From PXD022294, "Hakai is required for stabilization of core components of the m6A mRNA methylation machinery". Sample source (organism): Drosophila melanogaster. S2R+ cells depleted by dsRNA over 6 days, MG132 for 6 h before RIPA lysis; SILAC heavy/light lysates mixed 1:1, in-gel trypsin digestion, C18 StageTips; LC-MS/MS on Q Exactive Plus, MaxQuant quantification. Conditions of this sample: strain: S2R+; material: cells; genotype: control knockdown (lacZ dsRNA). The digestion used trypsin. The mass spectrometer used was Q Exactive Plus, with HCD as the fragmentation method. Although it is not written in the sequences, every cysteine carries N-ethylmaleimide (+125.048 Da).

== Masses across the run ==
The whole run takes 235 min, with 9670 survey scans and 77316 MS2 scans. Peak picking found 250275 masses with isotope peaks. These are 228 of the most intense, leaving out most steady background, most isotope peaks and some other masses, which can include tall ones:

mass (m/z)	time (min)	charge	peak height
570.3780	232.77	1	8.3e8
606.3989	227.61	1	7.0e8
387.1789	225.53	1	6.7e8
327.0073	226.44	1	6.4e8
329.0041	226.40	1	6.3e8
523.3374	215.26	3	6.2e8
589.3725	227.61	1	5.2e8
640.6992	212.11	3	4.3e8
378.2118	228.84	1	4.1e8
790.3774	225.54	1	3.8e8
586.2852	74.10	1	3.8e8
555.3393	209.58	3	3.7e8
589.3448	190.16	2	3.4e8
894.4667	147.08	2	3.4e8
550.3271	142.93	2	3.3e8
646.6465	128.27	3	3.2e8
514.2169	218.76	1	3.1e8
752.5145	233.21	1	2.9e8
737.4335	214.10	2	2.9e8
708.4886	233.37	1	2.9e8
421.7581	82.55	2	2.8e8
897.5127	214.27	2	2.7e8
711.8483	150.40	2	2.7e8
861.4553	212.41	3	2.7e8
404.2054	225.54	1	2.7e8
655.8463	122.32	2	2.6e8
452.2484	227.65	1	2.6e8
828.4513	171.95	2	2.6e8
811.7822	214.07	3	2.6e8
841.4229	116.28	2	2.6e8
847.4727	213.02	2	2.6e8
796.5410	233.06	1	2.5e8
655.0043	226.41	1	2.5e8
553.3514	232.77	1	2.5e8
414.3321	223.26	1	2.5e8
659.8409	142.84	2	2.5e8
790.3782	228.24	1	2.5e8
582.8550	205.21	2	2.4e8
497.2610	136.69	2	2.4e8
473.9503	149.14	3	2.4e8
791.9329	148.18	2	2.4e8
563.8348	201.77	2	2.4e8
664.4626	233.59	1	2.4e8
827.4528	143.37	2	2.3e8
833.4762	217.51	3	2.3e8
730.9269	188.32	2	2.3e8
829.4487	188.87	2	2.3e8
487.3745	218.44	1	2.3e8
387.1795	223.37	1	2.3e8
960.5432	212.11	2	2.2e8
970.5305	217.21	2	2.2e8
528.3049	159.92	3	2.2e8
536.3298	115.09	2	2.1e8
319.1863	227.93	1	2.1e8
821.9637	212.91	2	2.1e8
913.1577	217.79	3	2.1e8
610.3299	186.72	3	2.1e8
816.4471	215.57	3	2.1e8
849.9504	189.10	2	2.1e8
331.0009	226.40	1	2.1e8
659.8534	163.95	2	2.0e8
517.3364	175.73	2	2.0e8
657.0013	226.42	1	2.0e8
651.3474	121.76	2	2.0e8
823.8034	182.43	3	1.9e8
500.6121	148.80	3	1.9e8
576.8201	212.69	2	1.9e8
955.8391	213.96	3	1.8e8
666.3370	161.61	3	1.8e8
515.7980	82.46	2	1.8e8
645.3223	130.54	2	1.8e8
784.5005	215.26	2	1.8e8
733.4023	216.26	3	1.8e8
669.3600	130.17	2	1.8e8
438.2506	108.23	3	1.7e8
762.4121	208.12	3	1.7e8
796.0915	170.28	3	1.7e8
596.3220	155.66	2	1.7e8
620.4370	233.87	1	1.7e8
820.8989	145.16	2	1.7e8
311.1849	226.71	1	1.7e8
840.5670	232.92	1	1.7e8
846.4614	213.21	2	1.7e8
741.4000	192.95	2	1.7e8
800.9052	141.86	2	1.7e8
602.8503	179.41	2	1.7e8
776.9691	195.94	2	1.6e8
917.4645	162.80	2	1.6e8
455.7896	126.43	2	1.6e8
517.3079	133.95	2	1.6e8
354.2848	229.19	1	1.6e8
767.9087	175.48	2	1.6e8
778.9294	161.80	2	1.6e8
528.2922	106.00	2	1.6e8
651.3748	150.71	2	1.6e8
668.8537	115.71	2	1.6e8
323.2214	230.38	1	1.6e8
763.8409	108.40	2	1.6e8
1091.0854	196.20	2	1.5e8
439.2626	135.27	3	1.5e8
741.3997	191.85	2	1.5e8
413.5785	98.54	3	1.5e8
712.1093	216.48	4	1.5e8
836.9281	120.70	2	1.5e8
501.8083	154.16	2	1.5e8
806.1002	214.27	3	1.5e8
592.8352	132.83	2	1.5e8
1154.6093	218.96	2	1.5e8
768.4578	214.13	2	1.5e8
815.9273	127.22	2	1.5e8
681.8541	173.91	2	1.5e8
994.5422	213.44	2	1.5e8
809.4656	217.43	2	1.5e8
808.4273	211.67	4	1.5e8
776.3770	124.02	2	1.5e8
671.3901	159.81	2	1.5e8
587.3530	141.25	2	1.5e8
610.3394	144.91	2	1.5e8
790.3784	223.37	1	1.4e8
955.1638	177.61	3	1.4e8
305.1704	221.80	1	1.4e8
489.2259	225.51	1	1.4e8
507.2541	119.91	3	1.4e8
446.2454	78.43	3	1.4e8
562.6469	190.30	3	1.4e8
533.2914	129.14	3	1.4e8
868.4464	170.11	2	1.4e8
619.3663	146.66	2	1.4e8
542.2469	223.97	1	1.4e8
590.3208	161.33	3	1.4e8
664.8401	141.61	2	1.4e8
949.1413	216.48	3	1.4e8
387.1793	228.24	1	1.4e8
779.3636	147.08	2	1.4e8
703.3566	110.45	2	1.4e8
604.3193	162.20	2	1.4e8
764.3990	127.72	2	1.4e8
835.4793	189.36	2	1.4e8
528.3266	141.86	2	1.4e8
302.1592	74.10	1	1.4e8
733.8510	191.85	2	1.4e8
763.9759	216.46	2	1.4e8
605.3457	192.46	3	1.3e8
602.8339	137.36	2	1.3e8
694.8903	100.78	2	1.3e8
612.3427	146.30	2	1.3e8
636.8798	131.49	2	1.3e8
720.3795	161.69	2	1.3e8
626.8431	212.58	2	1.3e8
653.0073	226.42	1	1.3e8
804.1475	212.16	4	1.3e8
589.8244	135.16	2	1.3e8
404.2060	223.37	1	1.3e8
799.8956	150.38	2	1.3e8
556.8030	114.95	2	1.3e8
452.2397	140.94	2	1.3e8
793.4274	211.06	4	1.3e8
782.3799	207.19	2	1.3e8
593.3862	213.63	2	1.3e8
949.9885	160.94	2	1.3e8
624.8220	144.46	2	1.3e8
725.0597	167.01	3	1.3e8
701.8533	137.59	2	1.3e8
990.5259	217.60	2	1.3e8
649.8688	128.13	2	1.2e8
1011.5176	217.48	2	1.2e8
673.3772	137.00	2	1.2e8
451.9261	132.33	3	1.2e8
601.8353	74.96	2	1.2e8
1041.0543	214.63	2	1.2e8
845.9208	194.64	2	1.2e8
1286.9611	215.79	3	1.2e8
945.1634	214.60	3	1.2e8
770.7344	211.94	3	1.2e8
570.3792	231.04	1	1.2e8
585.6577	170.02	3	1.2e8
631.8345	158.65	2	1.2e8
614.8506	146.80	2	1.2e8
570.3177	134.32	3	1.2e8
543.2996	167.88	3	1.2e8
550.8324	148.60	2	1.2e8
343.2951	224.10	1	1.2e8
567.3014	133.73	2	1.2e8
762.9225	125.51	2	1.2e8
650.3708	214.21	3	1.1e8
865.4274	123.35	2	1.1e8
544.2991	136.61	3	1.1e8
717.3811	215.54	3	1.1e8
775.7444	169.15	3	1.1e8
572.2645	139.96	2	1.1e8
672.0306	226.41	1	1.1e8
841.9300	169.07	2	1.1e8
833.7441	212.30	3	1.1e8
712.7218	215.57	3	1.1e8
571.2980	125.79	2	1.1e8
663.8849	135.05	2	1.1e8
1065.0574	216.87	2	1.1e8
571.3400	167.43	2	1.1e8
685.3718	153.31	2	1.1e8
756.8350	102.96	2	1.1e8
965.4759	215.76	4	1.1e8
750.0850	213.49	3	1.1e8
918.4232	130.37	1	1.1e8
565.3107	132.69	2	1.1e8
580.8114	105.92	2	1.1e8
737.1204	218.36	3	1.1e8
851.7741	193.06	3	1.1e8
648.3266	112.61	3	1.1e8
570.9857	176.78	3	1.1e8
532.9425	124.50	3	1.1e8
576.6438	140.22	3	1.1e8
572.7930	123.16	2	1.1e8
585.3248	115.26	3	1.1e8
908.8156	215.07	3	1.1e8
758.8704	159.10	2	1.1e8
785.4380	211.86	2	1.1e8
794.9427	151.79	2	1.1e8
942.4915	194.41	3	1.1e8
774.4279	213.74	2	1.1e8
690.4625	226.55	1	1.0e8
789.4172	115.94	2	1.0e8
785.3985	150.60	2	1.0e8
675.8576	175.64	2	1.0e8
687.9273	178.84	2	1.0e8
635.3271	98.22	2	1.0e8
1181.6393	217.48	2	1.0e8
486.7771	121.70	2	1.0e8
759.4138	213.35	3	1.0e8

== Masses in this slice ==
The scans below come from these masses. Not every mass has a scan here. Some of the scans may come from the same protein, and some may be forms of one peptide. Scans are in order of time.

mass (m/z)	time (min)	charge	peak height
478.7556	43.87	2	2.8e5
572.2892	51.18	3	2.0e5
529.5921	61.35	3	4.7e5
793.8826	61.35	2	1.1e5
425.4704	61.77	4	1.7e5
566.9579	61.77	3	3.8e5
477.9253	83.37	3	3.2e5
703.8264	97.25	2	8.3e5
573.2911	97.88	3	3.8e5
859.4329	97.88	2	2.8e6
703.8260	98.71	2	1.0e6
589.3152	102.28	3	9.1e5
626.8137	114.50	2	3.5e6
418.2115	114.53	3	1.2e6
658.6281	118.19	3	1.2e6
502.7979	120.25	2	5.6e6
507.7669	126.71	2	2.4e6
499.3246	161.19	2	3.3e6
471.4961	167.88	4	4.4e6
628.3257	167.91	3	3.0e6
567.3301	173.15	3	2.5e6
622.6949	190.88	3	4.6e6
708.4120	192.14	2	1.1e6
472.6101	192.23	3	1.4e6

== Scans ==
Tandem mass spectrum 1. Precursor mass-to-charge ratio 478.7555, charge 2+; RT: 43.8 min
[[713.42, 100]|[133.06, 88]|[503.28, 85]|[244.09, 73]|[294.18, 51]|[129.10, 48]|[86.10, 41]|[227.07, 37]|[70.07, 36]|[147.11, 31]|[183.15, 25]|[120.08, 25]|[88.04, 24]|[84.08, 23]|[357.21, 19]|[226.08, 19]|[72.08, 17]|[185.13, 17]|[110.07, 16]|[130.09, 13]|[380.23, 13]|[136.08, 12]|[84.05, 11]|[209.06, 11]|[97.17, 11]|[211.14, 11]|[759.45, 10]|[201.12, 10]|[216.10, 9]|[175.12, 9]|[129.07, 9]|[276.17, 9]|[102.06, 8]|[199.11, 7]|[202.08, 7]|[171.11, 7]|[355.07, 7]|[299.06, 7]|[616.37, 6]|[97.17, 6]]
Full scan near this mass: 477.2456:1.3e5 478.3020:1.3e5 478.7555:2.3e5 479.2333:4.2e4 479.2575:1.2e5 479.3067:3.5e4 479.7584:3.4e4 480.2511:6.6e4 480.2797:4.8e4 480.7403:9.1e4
Explained peaks: y1 = 147.11 | y5 = 503.28 | y6 = 616.37 | y7 = 713.42 | y7(2+) = 357.21 | b2 = 244.09 | y1-H2O = 129.10 | y1-NH3 = 130.09 | b2-H2O = 226.08 | b2-NH3 = 227.07 | a1 = 88.04 | a2 = 216.10 | internal PI-CO = 183.15 | internal PI = 211.14 | immonium P = 70.07 | immonium Q-NH3 = 84.05 | immonium K-NH3 = 84.08 | immonium L/I = 86.10
Top hit: DQPIPSATK, probability 0.99
Source protein: Chromatin assembly factor 1, p180 subunit (Caf1-180, Q9W3D1)

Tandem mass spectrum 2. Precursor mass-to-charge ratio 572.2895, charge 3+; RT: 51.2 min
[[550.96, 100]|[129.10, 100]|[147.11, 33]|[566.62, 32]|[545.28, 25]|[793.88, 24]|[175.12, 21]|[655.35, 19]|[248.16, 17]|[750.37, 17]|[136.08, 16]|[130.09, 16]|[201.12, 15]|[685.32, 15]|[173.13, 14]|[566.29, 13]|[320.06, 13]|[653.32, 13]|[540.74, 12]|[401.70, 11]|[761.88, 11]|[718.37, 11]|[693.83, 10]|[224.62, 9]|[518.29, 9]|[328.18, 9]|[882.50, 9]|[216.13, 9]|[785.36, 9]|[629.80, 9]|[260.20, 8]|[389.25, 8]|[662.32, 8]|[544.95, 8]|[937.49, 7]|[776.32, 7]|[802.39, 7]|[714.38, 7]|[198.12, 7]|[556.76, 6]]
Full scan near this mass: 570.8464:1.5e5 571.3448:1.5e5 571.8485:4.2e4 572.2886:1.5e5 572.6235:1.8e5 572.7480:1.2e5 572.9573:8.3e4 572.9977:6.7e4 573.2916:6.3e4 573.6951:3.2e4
Explained peaks: y1 = 175.12 | y3 = 389.25 | y4 = 518.29 | y5 = 655.35 | y5(2+) = 328.18 | y6 = 802.39 | y6(2+) = 401.70 | y10(2+) = 629.80 | y11(2+) = 693.83 | y12(2+) = 750.37 | y13(2+) = 793.88 | b2 = 216.13 | b6 = 714.38 | y6-NH3 = 785.36 | y8-CH4SO = 937.49 | y9-NH3(2+) = 556.76 | y11-NH3(2+) = 685.32 | y12-CH4SO(2+) = 718.37 | y13-CH4SO(2+) = 761.88 | b2-H2O = 198.12 | precursor-CH4SO(3+) = 550.96 | precursor-H2O(3+) = 566.29 | precursor-NH3(3+) = 566.62
Top hit: KSIQEQAQM[+15.9949]HETLR, probability 0.99
Source protein: Protein kintoun (Nop17l, Q0E9G3)

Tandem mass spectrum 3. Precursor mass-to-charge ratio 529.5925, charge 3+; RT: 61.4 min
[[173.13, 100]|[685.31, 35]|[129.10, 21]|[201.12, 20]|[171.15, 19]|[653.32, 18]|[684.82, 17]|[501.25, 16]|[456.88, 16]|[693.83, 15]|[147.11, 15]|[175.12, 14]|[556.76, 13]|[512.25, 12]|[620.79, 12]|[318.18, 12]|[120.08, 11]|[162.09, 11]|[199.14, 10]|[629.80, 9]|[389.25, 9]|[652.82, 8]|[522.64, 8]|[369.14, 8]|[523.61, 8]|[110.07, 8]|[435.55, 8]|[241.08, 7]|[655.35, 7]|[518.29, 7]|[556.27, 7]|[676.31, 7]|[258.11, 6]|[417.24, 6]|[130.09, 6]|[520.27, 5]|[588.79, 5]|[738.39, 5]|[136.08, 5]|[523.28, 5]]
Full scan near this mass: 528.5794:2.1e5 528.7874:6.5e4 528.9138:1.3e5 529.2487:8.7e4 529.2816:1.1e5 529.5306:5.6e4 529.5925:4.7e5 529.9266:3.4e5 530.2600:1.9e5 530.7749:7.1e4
Relative to scan 2, the neutral mass is about 128.09 Da lighter. Recurring here: that scan's y1, y3, y4, y5, y10(2+) and y11(2+).
Explained peaks: y1 = 175.12 | y3 = 389.25 | y4 = 518.29 | y5 = 655.35 | y8(2+) = 501.25 | y10(2+) = 629.80 | y11(2+) = 693.83 | b2 = 201.12 | y6-CH4SO = 738.39 | y9-H2O(2+) = 556.27 | y9-NH3(2+) = 556.76 | y10-H2O(2+) = 620.79 | y11-H2O(2+) = 684.82 | y11-NH3(2+) = 685.31 | a2 = 173.13 | internal QE = 258.11 | immonium H = 110.07
Top hit: SIQEQAQM[+15.9949]HETLR, probability 0.99
Source protein: Protein kintoun (Nop17l, Q0E9G3)

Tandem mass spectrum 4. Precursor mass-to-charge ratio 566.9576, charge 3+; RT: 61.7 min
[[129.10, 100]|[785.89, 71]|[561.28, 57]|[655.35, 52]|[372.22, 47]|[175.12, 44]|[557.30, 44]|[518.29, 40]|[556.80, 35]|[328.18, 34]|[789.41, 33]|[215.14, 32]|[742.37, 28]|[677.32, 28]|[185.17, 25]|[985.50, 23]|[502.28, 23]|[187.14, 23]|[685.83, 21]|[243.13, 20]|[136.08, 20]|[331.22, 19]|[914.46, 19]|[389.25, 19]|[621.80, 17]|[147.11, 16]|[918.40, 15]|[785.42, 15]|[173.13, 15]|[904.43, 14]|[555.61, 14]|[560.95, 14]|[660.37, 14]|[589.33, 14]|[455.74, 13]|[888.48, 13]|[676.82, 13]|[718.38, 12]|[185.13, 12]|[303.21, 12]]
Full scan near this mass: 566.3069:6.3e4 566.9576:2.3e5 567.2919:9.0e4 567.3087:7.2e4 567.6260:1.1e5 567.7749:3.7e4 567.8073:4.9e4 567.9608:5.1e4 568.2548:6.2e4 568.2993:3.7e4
Against scan 2, the neutral mass is about 16.00 Da lighter. Shared peaks include that scan's y1, y3, y4, y5 and y5(2+). Moved by the same mass, divided by the ion's charge: that scan's y10(2+) to 621.80, y11(2+) to 685.83, y12(2+) to 742.37, y13(2+) to 785.89.
Explained peaks: y1 = 175.12 | y3 = 389.25 | y4 = 518.29 | y5 = 655.35 | y5(2+) = 328.18 | y7 = 914.46 | y8 = 985.50 | y10(2+) = 621.80 | y11(2+) = 685.83 | y12(2+) = 742.37 | y13(2+) = 785.89 | b7 = 785.42 | y3-NH3 = 372.22 | y11-H2O(2+) = 676.82 | y11-NH3(2+) = 677.32 | precursor-H2O(3+) = 560.95 | precursor-NH3(3+) = 561.28 | internal TL-CO = 187.14 | internal TL = 215.14
Top hit: KSIQEQAQMHETLR, probability 0.99
Source protein: Protein kintoun (Nop17l, Q0E9G3)

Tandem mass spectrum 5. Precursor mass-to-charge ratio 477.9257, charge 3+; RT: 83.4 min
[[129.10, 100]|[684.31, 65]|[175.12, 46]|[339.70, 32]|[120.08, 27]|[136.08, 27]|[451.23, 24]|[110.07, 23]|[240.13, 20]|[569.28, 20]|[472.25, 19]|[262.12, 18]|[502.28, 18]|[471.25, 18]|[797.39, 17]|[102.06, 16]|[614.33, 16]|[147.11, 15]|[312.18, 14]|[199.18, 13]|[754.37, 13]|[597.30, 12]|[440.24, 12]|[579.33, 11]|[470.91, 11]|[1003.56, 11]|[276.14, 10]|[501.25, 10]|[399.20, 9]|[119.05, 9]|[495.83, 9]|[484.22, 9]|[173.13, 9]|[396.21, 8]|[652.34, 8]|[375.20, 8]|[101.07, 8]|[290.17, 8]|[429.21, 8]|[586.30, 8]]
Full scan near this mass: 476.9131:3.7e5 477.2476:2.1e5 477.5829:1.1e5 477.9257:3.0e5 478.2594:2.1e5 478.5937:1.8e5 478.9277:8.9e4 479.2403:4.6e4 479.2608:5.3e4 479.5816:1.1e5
Explained peaks: y1 = 175.12 | y3 = 451.23 | y4 = 579.33 | y4(2+) = 290.17 | y5(2+) = 339.70 | y8 = 1003.56 | y8(2+) = 502.28 | y11(2+) = 652.34 | b4 = 429.21 | b7 = 754.37 | precursor-NH3(3+) = 472.25 | immonium E = 102.06 | immonium F = 120.08
Top hit: KDNAPLDVKFER, probability 0.99
Source protein: Protein kintoun (Nop17l, Q0E9G3)
Another precursor seems to contribute: EKFNLLDEQHR [z=3] - y2 = 312.18 | y3 = 440.24 | y4 = 569.28 | y5 = 684.31 | y6 = 797.39

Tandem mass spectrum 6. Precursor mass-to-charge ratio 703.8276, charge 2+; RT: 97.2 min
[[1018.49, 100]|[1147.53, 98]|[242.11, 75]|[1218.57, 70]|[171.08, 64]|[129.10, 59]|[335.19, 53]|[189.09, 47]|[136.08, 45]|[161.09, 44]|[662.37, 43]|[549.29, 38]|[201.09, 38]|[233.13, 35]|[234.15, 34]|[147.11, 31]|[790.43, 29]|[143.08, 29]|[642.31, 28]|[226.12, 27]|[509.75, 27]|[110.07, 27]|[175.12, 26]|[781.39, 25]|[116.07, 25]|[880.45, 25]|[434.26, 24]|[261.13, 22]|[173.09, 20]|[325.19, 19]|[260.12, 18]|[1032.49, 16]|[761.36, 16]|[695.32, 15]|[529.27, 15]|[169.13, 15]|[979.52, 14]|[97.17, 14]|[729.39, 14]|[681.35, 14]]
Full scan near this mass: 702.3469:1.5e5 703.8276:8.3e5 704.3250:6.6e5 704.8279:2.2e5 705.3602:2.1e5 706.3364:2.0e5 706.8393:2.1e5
Explained peaks: y1 = 147.11 | y2 = 234.15 | y3 = 335.19 | y4 = 434.26 | y5 = 549.29 | y6 = 662.37 | y7 = 790.43 | y8 = 1018.49 | y8(2+) = 509.75 | y9 = 1147.53 | y10 = 1218.57 | b2 = 189.09 | b3 = 260.12 | y1-H2O = 129.10 | b2-H2O = 171.08 | b3-H2O = 242.11 | a2 = 161.09 | internal TA = 173.09 | internal AE = 201.09
Top hit: STAECQLDVTSK, probability 0.99
Source protein: Protein kintoun (Nop17l, Q0E9G3)

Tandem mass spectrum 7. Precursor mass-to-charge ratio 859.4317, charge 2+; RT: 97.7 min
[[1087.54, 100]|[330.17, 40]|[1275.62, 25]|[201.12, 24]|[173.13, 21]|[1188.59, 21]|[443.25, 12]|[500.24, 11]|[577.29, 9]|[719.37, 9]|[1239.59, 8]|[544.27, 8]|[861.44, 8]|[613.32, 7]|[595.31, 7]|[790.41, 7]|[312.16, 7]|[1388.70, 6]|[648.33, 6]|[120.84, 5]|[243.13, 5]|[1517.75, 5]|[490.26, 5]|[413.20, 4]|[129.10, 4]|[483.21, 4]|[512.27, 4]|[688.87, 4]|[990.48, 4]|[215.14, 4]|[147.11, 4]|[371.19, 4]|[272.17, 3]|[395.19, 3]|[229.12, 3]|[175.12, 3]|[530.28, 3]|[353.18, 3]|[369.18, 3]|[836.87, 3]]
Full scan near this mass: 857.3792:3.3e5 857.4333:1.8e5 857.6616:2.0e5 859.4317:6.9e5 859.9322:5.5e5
Explained peaks: y1 = 147.11 | y5 = 490.26 | y6 = 577.29 | y7 = 648.33 | y8 = 719.37 | y9 = 790.41 | y10 = 861.44 | y11 = 990.48 | y12 = 1087.54 | y12(2+) = 544.27 | y13 = 1188.59 | y14 = 1275.62 | y15 = 1388.70 | y16 = 1517.75 | b2 = 201.12 | b3 = 330.17 | b4 = 443.25 | b5 = 530.28 | y1-H2O = 129.10 | b3-H2O = 312.16 | b5-H2O = 512.27 | b6-H2O = 613.32 | a2 = 173.13 | internal EL-CO = 215.14 | internal VE = 229.12 | internal EL = 243.13 | internal PEAA = 369.18
Top hit: TVELSTPEAAAASANSAK, probability 0.99
Source protein: Chromatin assembly factor 1, p180 subunit (Caf1-180, Q9W3D1)

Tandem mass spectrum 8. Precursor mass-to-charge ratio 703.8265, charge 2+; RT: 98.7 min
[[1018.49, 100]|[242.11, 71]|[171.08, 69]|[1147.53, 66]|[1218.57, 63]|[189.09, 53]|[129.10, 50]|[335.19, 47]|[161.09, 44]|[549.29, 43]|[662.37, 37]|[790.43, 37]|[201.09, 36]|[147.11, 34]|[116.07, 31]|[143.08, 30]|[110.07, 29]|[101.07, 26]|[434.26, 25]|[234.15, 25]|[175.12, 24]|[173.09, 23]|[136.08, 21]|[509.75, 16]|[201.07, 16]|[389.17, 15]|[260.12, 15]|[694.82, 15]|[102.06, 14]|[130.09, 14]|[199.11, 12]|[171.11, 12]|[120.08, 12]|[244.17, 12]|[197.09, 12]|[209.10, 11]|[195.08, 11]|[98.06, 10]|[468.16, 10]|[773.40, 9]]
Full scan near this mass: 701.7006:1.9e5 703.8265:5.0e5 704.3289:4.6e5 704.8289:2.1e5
The same precursor as scan 6. Shared peaks include that scan's y4, y5, y6, y7, y8, y8(2+), y9 and y10.
Explained peaks: y1 = 147.11 | y2 = 234.15 | y3 = 335.19 | y4 = 434.26 | y5 = 549.29 | y6 = 662.37 | y7 = 790.43 | y8 = 1018.49 | y8(2+) = 509.75 | y9 = 1147.53 | y10 = 1218.57 | b2 = 189.09 | b3 = 260.12 | b4 = 389.17 | y1-H2O = 129.10 | y1-NH3 = 130.09 | y7-NH3 = 773.40 | b2-H2O = 171.08 | b3-H2O = 242.11 | a2 = 161.09 | precursor-H2O(2+) = 694.82 | internal TA = 173.09 | internal AE = 201.09 | immonium Q = 101.07 | immonium E = 102.06
Top hit: STAECQLDVTSK, probability 0.99
Source protein: Protein kintoun (Nop17l, Q0E9G3)

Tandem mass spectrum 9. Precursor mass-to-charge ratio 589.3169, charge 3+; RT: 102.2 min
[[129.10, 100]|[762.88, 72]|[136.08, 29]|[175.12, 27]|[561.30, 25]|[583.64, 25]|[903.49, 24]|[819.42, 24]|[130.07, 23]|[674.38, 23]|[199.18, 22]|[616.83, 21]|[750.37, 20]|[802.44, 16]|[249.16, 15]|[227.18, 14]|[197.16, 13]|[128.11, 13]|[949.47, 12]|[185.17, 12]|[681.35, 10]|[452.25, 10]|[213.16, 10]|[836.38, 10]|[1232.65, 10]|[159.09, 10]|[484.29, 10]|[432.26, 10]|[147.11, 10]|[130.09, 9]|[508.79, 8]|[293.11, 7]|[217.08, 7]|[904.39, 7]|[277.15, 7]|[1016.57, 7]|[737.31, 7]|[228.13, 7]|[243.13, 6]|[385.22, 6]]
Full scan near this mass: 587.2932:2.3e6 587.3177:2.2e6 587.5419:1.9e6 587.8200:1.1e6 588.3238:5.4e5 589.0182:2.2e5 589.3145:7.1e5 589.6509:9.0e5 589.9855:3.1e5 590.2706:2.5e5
Explained peaks: y1 = 175.12 | y3 = 432.26 | y4 = 561.30 | y5 = 674.38 | y6 = 802.44 | y7 = 903.49 | y7(2+) = 452.25 | y8 = 1016.57 | y8(2+) = 508.79 | y10 = 1232.65 | y10(2+) = 616.83 | y11(2+) = 681.35 | y12(2+) = 762.88 | y13(2+) = 819.42 | b6 = 750.37 | precursor-NH3(3+) = 583.64 | internal ES = 217.08 | internal EI = 243.13 | internal IY-CO = 249.16 | internal IY = 277.15 | internal YE = 293.11 | immonium Y = 136.08
Top hit: KIYESEITQLEKER, probability 0.99
Source protein: Protein kintoun (Nop17l, Q0E9G3)

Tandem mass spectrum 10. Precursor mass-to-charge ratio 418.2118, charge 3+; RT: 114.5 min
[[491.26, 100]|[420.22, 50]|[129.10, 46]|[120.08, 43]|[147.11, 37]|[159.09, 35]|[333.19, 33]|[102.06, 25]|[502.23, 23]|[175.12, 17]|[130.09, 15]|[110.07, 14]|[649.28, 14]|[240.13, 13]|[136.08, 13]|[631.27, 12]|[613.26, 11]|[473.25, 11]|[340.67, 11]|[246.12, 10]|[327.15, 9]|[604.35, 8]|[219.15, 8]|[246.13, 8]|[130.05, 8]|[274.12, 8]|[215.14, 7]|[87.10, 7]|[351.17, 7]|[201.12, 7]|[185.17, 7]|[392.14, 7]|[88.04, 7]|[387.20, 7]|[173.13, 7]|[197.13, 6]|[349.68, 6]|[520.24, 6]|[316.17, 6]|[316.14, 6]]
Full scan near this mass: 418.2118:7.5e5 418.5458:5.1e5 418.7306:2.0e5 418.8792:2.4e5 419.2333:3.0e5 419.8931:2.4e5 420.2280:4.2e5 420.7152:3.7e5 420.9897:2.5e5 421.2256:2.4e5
Explained peaks: y1 = 147.11 | y2 = 333.19 | y3 = 420.22 | y4 = 491.26 | y4(2+) = 246.13 | y5 = 604.35 | b4 = 520.24 | b5 = 649.28 | y1-H2O = 129.10 | y1-NH3 = 130.09 | y2-NH3 = 316.17 | y4-H2O = 473.25 | b2-H2O = 240.13 | b3-H2O = 387.20 | b4-H2O = 502.23 | b5-H2O = 631.27 | b5-H2O(2+) = 316.14 | a1 = 102.06 | internal SW-CO = 246.12 | internal SW = 274.12 | internal FDE = 392.14 | immonium D = 88.04 | immonium F = 120.08 | immonium W = 159.09
Top hit: EKFDELASWK, probability 0.99
Source protein: Chromatin assembly factor 1, p180 subunit (Caf1-180, Q9W3D1)

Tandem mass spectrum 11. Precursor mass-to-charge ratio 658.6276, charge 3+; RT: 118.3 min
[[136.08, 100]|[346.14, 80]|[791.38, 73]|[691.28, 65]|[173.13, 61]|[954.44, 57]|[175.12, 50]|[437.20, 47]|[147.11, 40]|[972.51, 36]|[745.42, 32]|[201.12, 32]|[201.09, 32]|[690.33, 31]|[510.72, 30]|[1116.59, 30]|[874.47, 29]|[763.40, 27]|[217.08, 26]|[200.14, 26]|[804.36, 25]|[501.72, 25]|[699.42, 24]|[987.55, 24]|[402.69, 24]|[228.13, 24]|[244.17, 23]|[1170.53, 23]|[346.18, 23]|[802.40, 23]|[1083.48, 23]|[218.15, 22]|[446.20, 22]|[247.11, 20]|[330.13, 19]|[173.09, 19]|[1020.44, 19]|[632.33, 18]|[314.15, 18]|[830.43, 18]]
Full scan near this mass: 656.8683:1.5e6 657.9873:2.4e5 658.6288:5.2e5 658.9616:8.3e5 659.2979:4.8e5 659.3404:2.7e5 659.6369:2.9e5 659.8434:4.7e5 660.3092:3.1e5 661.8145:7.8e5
Explained peaks: y1 = 147.11 | y2 = 218.15 | y6 = 690.33 | y7 = 791.38 | y8 = 954.44 | y9 = 1083.48 | y10 = 1170.53 | b6 = 691.28 | b6(2+) = 346.14 | b7 = 804.36 | b7(2+) = 402.69 | b8(2+) = 446.20 | b9 = 1020.44 | b9(2+) = 510.72 | y2-H2O = 200.14 | y2-NH3 = 201.12 | b8-H2O(2+) = 437.20 | b9-H2O(2+) = 501.72 | internal SE = 217.08 | internal DVD = 330.13 | immonium Y = 136.08
Top hit: HSHDVDLSEYTDELDAK, probability 0.99
Source protein: Protein kintoun (Nop17l, Q0E9G3)

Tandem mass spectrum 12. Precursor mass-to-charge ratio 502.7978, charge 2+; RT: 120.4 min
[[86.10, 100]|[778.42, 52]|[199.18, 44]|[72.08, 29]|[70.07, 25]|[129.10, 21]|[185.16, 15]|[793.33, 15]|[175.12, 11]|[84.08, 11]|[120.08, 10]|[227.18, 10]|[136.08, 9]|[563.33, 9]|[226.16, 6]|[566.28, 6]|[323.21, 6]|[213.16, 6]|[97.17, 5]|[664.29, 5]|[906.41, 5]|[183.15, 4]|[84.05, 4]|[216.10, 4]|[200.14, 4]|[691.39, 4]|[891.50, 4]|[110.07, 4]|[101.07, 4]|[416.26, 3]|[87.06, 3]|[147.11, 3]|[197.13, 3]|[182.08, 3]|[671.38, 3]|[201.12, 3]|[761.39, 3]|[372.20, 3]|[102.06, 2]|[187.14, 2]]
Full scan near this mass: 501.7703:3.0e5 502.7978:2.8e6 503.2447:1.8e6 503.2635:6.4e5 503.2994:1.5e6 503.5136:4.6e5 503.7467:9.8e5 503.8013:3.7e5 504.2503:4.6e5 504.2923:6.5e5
Explained peaks: y1 = 175.12 | y3 = 416.26 | y4 = 563.33 | y5 = 691.39 | y6 = 778.42 | y7 = 891.50 | b2 = 227.18 | y6-NH3 = 761.39 | a2 = 199.18 | internal IS = 201.12 | internal SQ = 216.10 | immonium Q-NH3 = 84.05 | immonium L/I = 86.10 | immonium Q = 101.07 | immonium F = 120.08
Top hit: LISQFLQR, probability 0.99
Source protein: Chromatin assembly factor 1, p180 subunit (Caf1-180, Q9W3D1)

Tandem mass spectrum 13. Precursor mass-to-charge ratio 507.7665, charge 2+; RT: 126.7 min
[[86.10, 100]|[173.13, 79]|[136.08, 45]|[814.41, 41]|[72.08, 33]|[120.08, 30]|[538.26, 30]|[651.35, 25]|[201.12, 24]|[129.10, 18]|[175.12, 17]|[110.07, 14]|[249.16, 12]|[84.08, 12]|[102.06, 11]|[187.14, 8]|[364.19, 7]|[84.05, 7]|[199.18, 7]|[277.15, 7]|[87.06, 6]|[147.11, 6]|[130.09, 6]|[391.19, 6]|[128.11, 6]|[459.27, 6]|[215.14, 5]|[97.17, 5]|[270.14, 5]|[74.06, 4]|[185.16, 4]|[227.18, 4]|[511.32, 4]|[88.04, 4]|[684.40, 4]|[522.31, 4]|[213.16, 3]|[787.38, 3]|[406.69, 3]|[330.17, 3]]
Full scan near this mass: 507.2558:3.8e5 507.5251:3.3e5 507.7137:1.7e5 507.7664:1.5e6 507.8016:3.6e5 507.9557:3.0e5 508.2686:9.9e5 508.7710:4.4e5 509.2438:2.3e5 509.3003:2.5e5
Explained peaks: y1 = 175.12 | y3 = 391.19 | y4 = 538.26 | y5 = 651.35 | y6 = 814.41 | b2 = 201.12 | b3 = 364.19 | a2 = 173.13 | internal IY-CO = 249.16 | internal IY = 277.15 | immonium E-H2O = 84.05 | immonium L/I = 86.10 | immonium E = 102.06 | immonium F = 120.08 | immonium Y = 136.08
Top hit: SIYLFSER, probability 0.99
Source protein: Protein kintoun (Nop17l, Q0E9G3)

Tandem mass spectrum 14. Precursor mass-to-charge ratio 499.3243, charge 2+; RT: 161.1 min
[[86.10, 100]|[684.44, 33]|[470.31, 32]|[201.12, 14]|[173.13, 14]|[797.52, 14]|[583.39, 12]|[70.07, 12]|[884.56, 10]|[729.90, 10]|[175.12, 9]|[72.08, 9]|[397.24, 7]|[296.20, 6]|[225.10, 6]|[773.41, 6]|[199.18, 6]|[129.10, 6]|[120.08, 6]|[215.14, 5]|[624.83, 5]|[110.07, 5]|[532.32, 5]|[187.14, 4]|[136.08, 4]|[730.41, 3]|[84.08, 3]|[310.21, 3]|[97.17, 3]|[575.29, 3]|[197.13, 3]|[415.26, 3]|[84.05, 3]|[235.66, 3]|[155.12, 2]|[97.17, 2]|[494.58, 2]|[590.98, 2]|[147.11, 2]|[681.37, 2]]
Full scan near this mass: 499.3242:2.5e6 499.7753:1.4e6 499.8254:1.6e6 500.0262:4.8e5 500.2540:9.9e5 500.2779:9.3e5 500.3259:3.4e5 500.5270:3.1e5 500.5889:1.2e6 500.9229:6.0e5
Explained peaks: y1 = 175.12 | y4 = 470.31 | y4(2+) = 235.66 | y5 = 583.39 | y6 = 684.44 | y7 = 797.52 | y8 = 884.56 | b2 = 201.12 | b4 = 415.26 | b3-H2O = 296.20 | b4-H2O = 397.24 | a2 = 173.13 | internal IT-CO = 187.14 | internal PV = 197.13 | internal IT = 215.14 | internal LPV = 310.21 | immonium P = 70.07 | immonium V = 72.08 | immonium L/I = 86.10
Top hit: LSITLPVVR, probability 0.99
Source protein: Protein kintoun (Nop17l, Q0E9G3)

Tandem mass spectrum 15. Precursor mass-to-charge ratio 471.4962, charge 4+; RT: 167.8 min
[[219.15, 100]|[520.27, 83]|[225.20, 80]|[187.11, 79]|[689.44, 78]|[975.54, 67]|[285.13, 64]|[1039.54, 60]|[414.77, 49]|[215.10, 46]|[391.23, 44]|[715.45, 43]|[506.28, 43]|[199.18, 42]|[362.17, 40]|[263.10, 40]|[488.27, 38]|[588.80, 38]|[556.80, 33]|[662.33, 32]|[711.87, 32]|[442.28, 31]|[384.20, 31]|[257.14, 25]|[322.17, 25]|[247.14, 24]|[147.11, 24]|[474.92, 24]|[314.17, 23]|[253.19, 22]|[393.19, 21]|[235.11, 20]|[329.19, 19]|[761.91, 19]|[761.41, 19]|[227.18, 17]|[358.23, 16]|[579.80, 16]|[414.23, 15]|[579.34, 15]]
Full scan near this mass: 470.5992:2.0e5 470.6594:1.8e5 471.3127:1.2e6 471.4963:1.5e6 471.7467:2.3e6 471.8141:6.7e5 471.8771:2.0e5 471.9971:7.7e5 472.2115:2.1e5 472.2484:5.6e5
Explained peaks: y3 = 393.19 | y4 = 506.28 | y5(2+) = 322.17 | y7(2+) = 414.23 | y9 = 1039.54 | y9(2+) = 520.27 | y10(2+) = 588.80 | y11(2+) = 662.33 | y12(2+) = 711.87 | y12(3+) = 474.92 | y13(2+) = 761.41 | b2 = 247.14 | b3 = 362.17 | y3-CH4SO = 329.19 | y4-CH4SO = 442.28 | y5-CH4SO = 579.34 | y9-CH4SO = 975.54 | y9-CH4SO(2+) = 488.27 | y10-CH4SO(2+) = 556.80 | y10-H2O(2+) = 579.80 | a2 = 219.15 | internal DVV = 314.17 | internal VFH = 384.20 | y13(2+) 13C = 761.91
Top hit: VFDVVFHPDALHLAM[+15.9949]R, probability 0.99
Source protein: Protein kintoun (Nop17l, Q0E9G3)

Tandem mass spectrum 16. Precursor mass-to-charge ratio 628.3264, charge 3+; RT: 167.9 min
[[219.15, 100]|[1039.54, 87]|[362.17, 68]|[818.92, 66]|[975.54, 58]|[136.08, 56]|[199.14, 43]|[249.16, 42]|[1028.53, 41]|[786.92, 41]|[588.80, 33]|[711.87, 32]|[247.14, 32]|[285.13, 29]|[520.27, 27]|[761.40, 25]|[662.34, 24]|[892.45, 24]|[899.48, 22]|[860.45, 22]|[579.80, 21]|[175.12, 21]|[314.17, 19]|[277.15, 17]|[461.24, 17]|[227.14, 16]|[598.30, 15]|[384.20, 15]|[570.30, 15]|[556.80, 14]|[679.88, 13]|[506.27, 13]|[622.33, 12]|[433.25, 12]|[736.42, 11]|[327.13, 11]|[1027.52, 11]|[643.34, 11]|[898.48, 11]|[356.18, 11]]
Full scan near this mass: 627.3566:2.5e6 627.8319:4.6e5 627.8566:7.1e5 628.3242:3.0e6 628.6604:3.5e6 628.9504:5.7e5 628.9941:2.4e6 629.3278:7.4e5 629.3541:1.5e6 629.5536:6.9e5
The same neutral mass as scan 15, at another charge and at about the same time. Shared peaks include scan 15's b3, y4, y9, y9(2+), y10(2+), y11(2+), y12(2+) and y13(2+).
Explained peaks: y1 = 175.12 | y4 = 506.27 | y5 = 643.34 | y9 = 1039.54 | y9(2+) = 520.27 | y10(2+) = 588.80 | y11(2+) = 662.34 | y12(2+) = 711.87 | y13(2+) = 761.40 | y14(2+) = 818.92 | y15(2+) = 892.45 | b2 = 247.14 | b3 = 362.17 | b4 = 461.24 | y9-CH4SO = 975.54 | y10-CH4SO(2+) = 556.80 | y10-H2O(2+) = 579.80 | y12-CH4SO(2+) = 679.88 | y14-CH4SO(2+) = 786.92 | y15-CH4SO(2+) = 860.45 | a2 = 219.15 | a4 = 433.25 | internal VV = 199.14 | internal FH = 285.13 | internal DVV = 314.17 | internal VFH = 384.20
Top hit: VFDVVFHPDALHLAM[+15.9949]R, probability 0.99
Source protein: Protein kintoun (Nop17l, Q0E9G3)

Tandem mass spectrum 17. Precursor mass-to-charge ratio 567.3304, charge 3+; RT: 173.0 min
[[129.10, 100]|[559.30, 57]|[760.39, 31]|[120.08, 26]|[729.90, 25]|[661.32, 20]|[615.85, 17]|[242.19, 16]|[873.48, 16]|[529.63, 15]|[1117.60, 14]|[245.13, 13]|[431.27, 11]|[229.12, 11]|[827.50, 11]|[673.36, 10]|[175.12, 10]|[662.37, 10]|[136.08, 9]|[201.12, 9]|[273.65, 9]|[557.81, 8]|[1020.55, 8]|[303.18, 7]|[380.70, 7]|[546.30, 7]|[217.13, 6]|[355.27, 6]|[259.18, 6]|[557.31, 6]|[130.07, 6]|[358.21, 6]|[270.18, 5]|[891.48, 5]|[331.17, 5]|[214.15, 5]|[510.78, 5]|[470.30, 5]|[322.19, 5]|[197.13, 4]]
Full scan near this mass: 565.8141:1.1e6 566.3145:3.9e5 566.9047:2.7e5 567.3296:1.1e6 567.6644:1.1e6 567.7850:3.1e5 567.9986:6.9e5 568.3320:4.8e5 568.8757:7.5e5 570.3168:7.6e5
Explained peaks: y1 = 175.12 | y3 = 303.18 | y4 = 431.27 | y5 = 546.30 | y5(2+) = 273.65 | y6 = 661.32 | y6(2+) = 331.17 | y7 = 760.39 | y7(2+) = 380.70 | y8 = 873.48 | y9 = 1020.55 | y9(2+) = 510.78 | y10 = 1117.60 | y10(2+) = 559.30 | y11(2+) = 615.85 | y12(2+) = 673.36 | y13(2+) = 729.90 | y14(3+) = 529.63 | b2 = 242.19 | b3 = 355.27 | b4 = 470.30 | b7 = 827.50 | internal LD-CO = 201.12 | internal PF-CO = 217.13 | internal LD = 229.12 | internal PF = 245.13 | internal LPF = 358.21 | immonium F = 120.08
Top hit: LKLDLPFIVDDKAGR, probability 0.99
Source protein: Protein kintoun (Nop17l, Q0E9G3)

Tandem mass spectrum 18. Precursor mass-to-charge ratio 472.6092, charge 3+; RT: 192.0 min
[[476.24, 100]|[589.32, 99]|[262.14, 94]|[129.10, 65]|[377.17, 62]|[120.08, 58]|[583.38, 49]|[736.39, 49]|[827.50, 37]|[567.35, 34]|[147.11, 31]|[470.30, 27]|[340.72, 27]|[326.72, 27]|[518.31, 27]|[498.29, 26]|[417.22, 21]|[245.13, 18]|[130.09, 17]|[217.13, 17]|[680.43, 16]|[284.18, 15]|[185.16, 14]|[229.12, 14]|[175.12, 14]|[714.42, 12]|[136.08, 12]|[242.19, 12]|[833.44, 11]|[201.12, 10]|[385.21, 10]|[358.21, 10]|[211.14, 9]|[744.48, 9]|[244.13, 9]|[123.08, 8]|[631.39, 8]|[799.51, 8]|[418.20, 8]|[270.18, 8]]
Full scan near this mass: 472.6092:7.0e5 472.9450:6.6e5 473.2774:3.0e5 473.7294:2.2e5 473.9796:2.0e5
Compared with scan 17, this peptide measures about 284.16 Da lighter. Recurring here: that scan's b2, b4 and b7. Shifted by that mass: scan 17's y4 to 147.11 (y1 here), y5 to 262.14 (y2 here), y6 to 377.17 (y3 here), y7 to 476.24 (y4 here), y8 to 589.32 (y5 here).
Explained peaks: y1 = 147.11 | y2 = 262.14 | y3 = 377.17 | y4 = 476.24 | y5 = 589.32 | y6 = 736.39 | y7 = 833.44 | y7(2+) = 417.22 | b2 = 242.19 | b4 = 470.30 | b5 = 583.38 | b6 = 680.43 | b6(2+) = 340.72 | b7 = 827.50 | y1-H2O = 129.10 | y1-NH3 = 130.09 | y2-H2O = 244.13 | a7 = 799.51 | internal LD-CO = 201.12 | internal LP = 211.14 | internal PF-CO = 217.13 | internal LD = 229.12 | internal PF = 245.13 | internal LPF = 358.21 | immonium F = 120.08
Top hit: LKLDLPFIVDDK, probability 0.99
Source protein: Protein kintoun (Nop17l, Q0E9G3)

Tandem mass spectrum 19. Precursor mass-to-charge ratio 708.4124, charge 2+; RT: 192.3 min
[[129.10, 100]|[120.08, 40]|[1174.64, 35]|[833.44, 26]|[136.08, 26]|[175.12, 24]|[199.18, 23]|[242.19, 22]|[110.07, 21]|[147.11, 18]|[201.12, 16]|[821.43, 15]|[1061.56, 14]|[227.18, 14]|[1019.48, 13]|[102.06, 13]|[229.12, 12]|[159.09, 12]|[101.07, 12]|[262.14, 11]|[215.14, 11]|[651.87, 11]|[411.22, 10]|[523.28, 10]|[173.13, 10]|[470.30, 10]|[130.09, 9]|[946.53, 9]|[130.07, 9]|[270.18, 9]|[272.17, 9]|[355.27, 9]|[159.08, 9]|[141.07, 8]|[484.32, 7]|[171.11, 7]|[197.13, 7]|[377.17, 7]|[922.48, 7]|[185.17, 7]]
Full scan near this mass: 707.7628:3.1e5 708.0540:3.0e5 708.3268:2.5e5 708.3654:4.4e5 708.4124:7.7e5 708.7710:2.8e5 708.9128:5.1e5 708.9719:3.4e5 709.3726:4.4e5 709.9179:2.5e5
The same neutral mass as scan 18, in a different charge state and at about the same time. Recurring here: that scan's b2, b4, y1, y2, y3 and y7.
Explained peaks: y1 = 147.11 | y2 = 262.14 | y3 = 377.17 | y7 = 833.44 | y8 = 946.53 | y9 = 1061.56 | y10 = 1174.64 | y11(2+) = 651.87 | b2 = 242.19 | b3 = 355.27 | b4 = 470.30 | y1-H2O = 129.10 | y1-NH3 = 130.09 | immonium F = 120.08
Top hit: LKLDLPFIVDDK, probability 0.99
Source protein: Protein kintoun (Nop17l, Q0E9G3)

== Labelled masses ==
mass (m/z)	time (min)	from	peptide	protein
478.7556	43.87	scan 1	DQPIPSATK	Caf1-180
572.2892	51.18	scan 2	KSIQEQAQM[+15.9949]HETLR	Nop17l
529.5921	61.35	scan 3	SIQEQAQM[+15.9949]HETLR	Nop17l
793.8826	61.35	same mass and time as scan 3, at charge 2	SIQEQAQM[+15.9949]HETLR	Nop17l
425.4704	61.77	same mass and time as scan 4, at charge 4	KSIQEQAQMHETLR	Nop17l
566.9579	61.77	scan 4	KSIQEQAQMHETLR	Nop17l
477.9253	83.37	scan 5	KDNAPLDVKFER	Nop17l
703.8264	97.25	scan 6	STAECQLDVTSK	Nop17l
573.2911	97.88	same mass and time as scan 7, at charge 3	TVELSTPEAAAASANSAK	Caf1-180
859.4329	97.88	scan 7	TVELSTPEAAAASANSAK	Caf1-180
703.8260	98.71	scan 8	STAECQLDVTSK	Nop17l
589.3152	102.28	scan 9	KIYESEITQLEKER	Nop17l
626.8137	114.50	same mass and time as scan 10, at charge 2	EKFDELASWK	Caf1-180
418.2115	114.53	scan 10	EKFDELASWK	Caf1-180
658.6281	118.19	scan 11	HSHDVDLSEYTDELDAK	Nop17l
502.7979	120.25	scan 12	LISQFLQR	Caf1-180
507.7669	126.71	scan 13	SIYLFSER	Nop17l
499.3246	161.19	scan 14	LSITLPVVR	Nop17l
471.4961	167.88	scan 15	VFDVVFHPDALHLAM[+15.9949]R	Nop17l
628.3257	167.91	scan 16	VFDVVFHPDALHLAM[+15.9949]R	Nop17l
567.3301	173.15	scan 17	LKLDLPFIVDDKAGR	Nop17l
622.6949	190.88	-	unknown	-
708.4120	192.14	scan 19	LKLDLPFIVDDK	Nop17l
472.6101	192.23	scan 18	LKLDLPFIVDDK	Nop17l

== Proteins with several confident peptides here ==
- Scans 1, 7, 10 and 12: 4 peptides of Chromatin assembly factor 1, p180 subunit (Caf1-180, Q9W3D1). These scans cover residues 1010-1037, 1137-1145 and 1148-1155 of its 1183 residues.
- Scans 2, 3, 4, 5, 6, 8, 9, 11, 13, 14, 15, 16, 17, 18 and 19: 11 peptides of Protein kintoun (Nop17l, Q0E9G3). These scans cover residues 56-69, 146-161, 263-279, 299-318, 325-339, 349-371 and 554-565 of its 834 residues.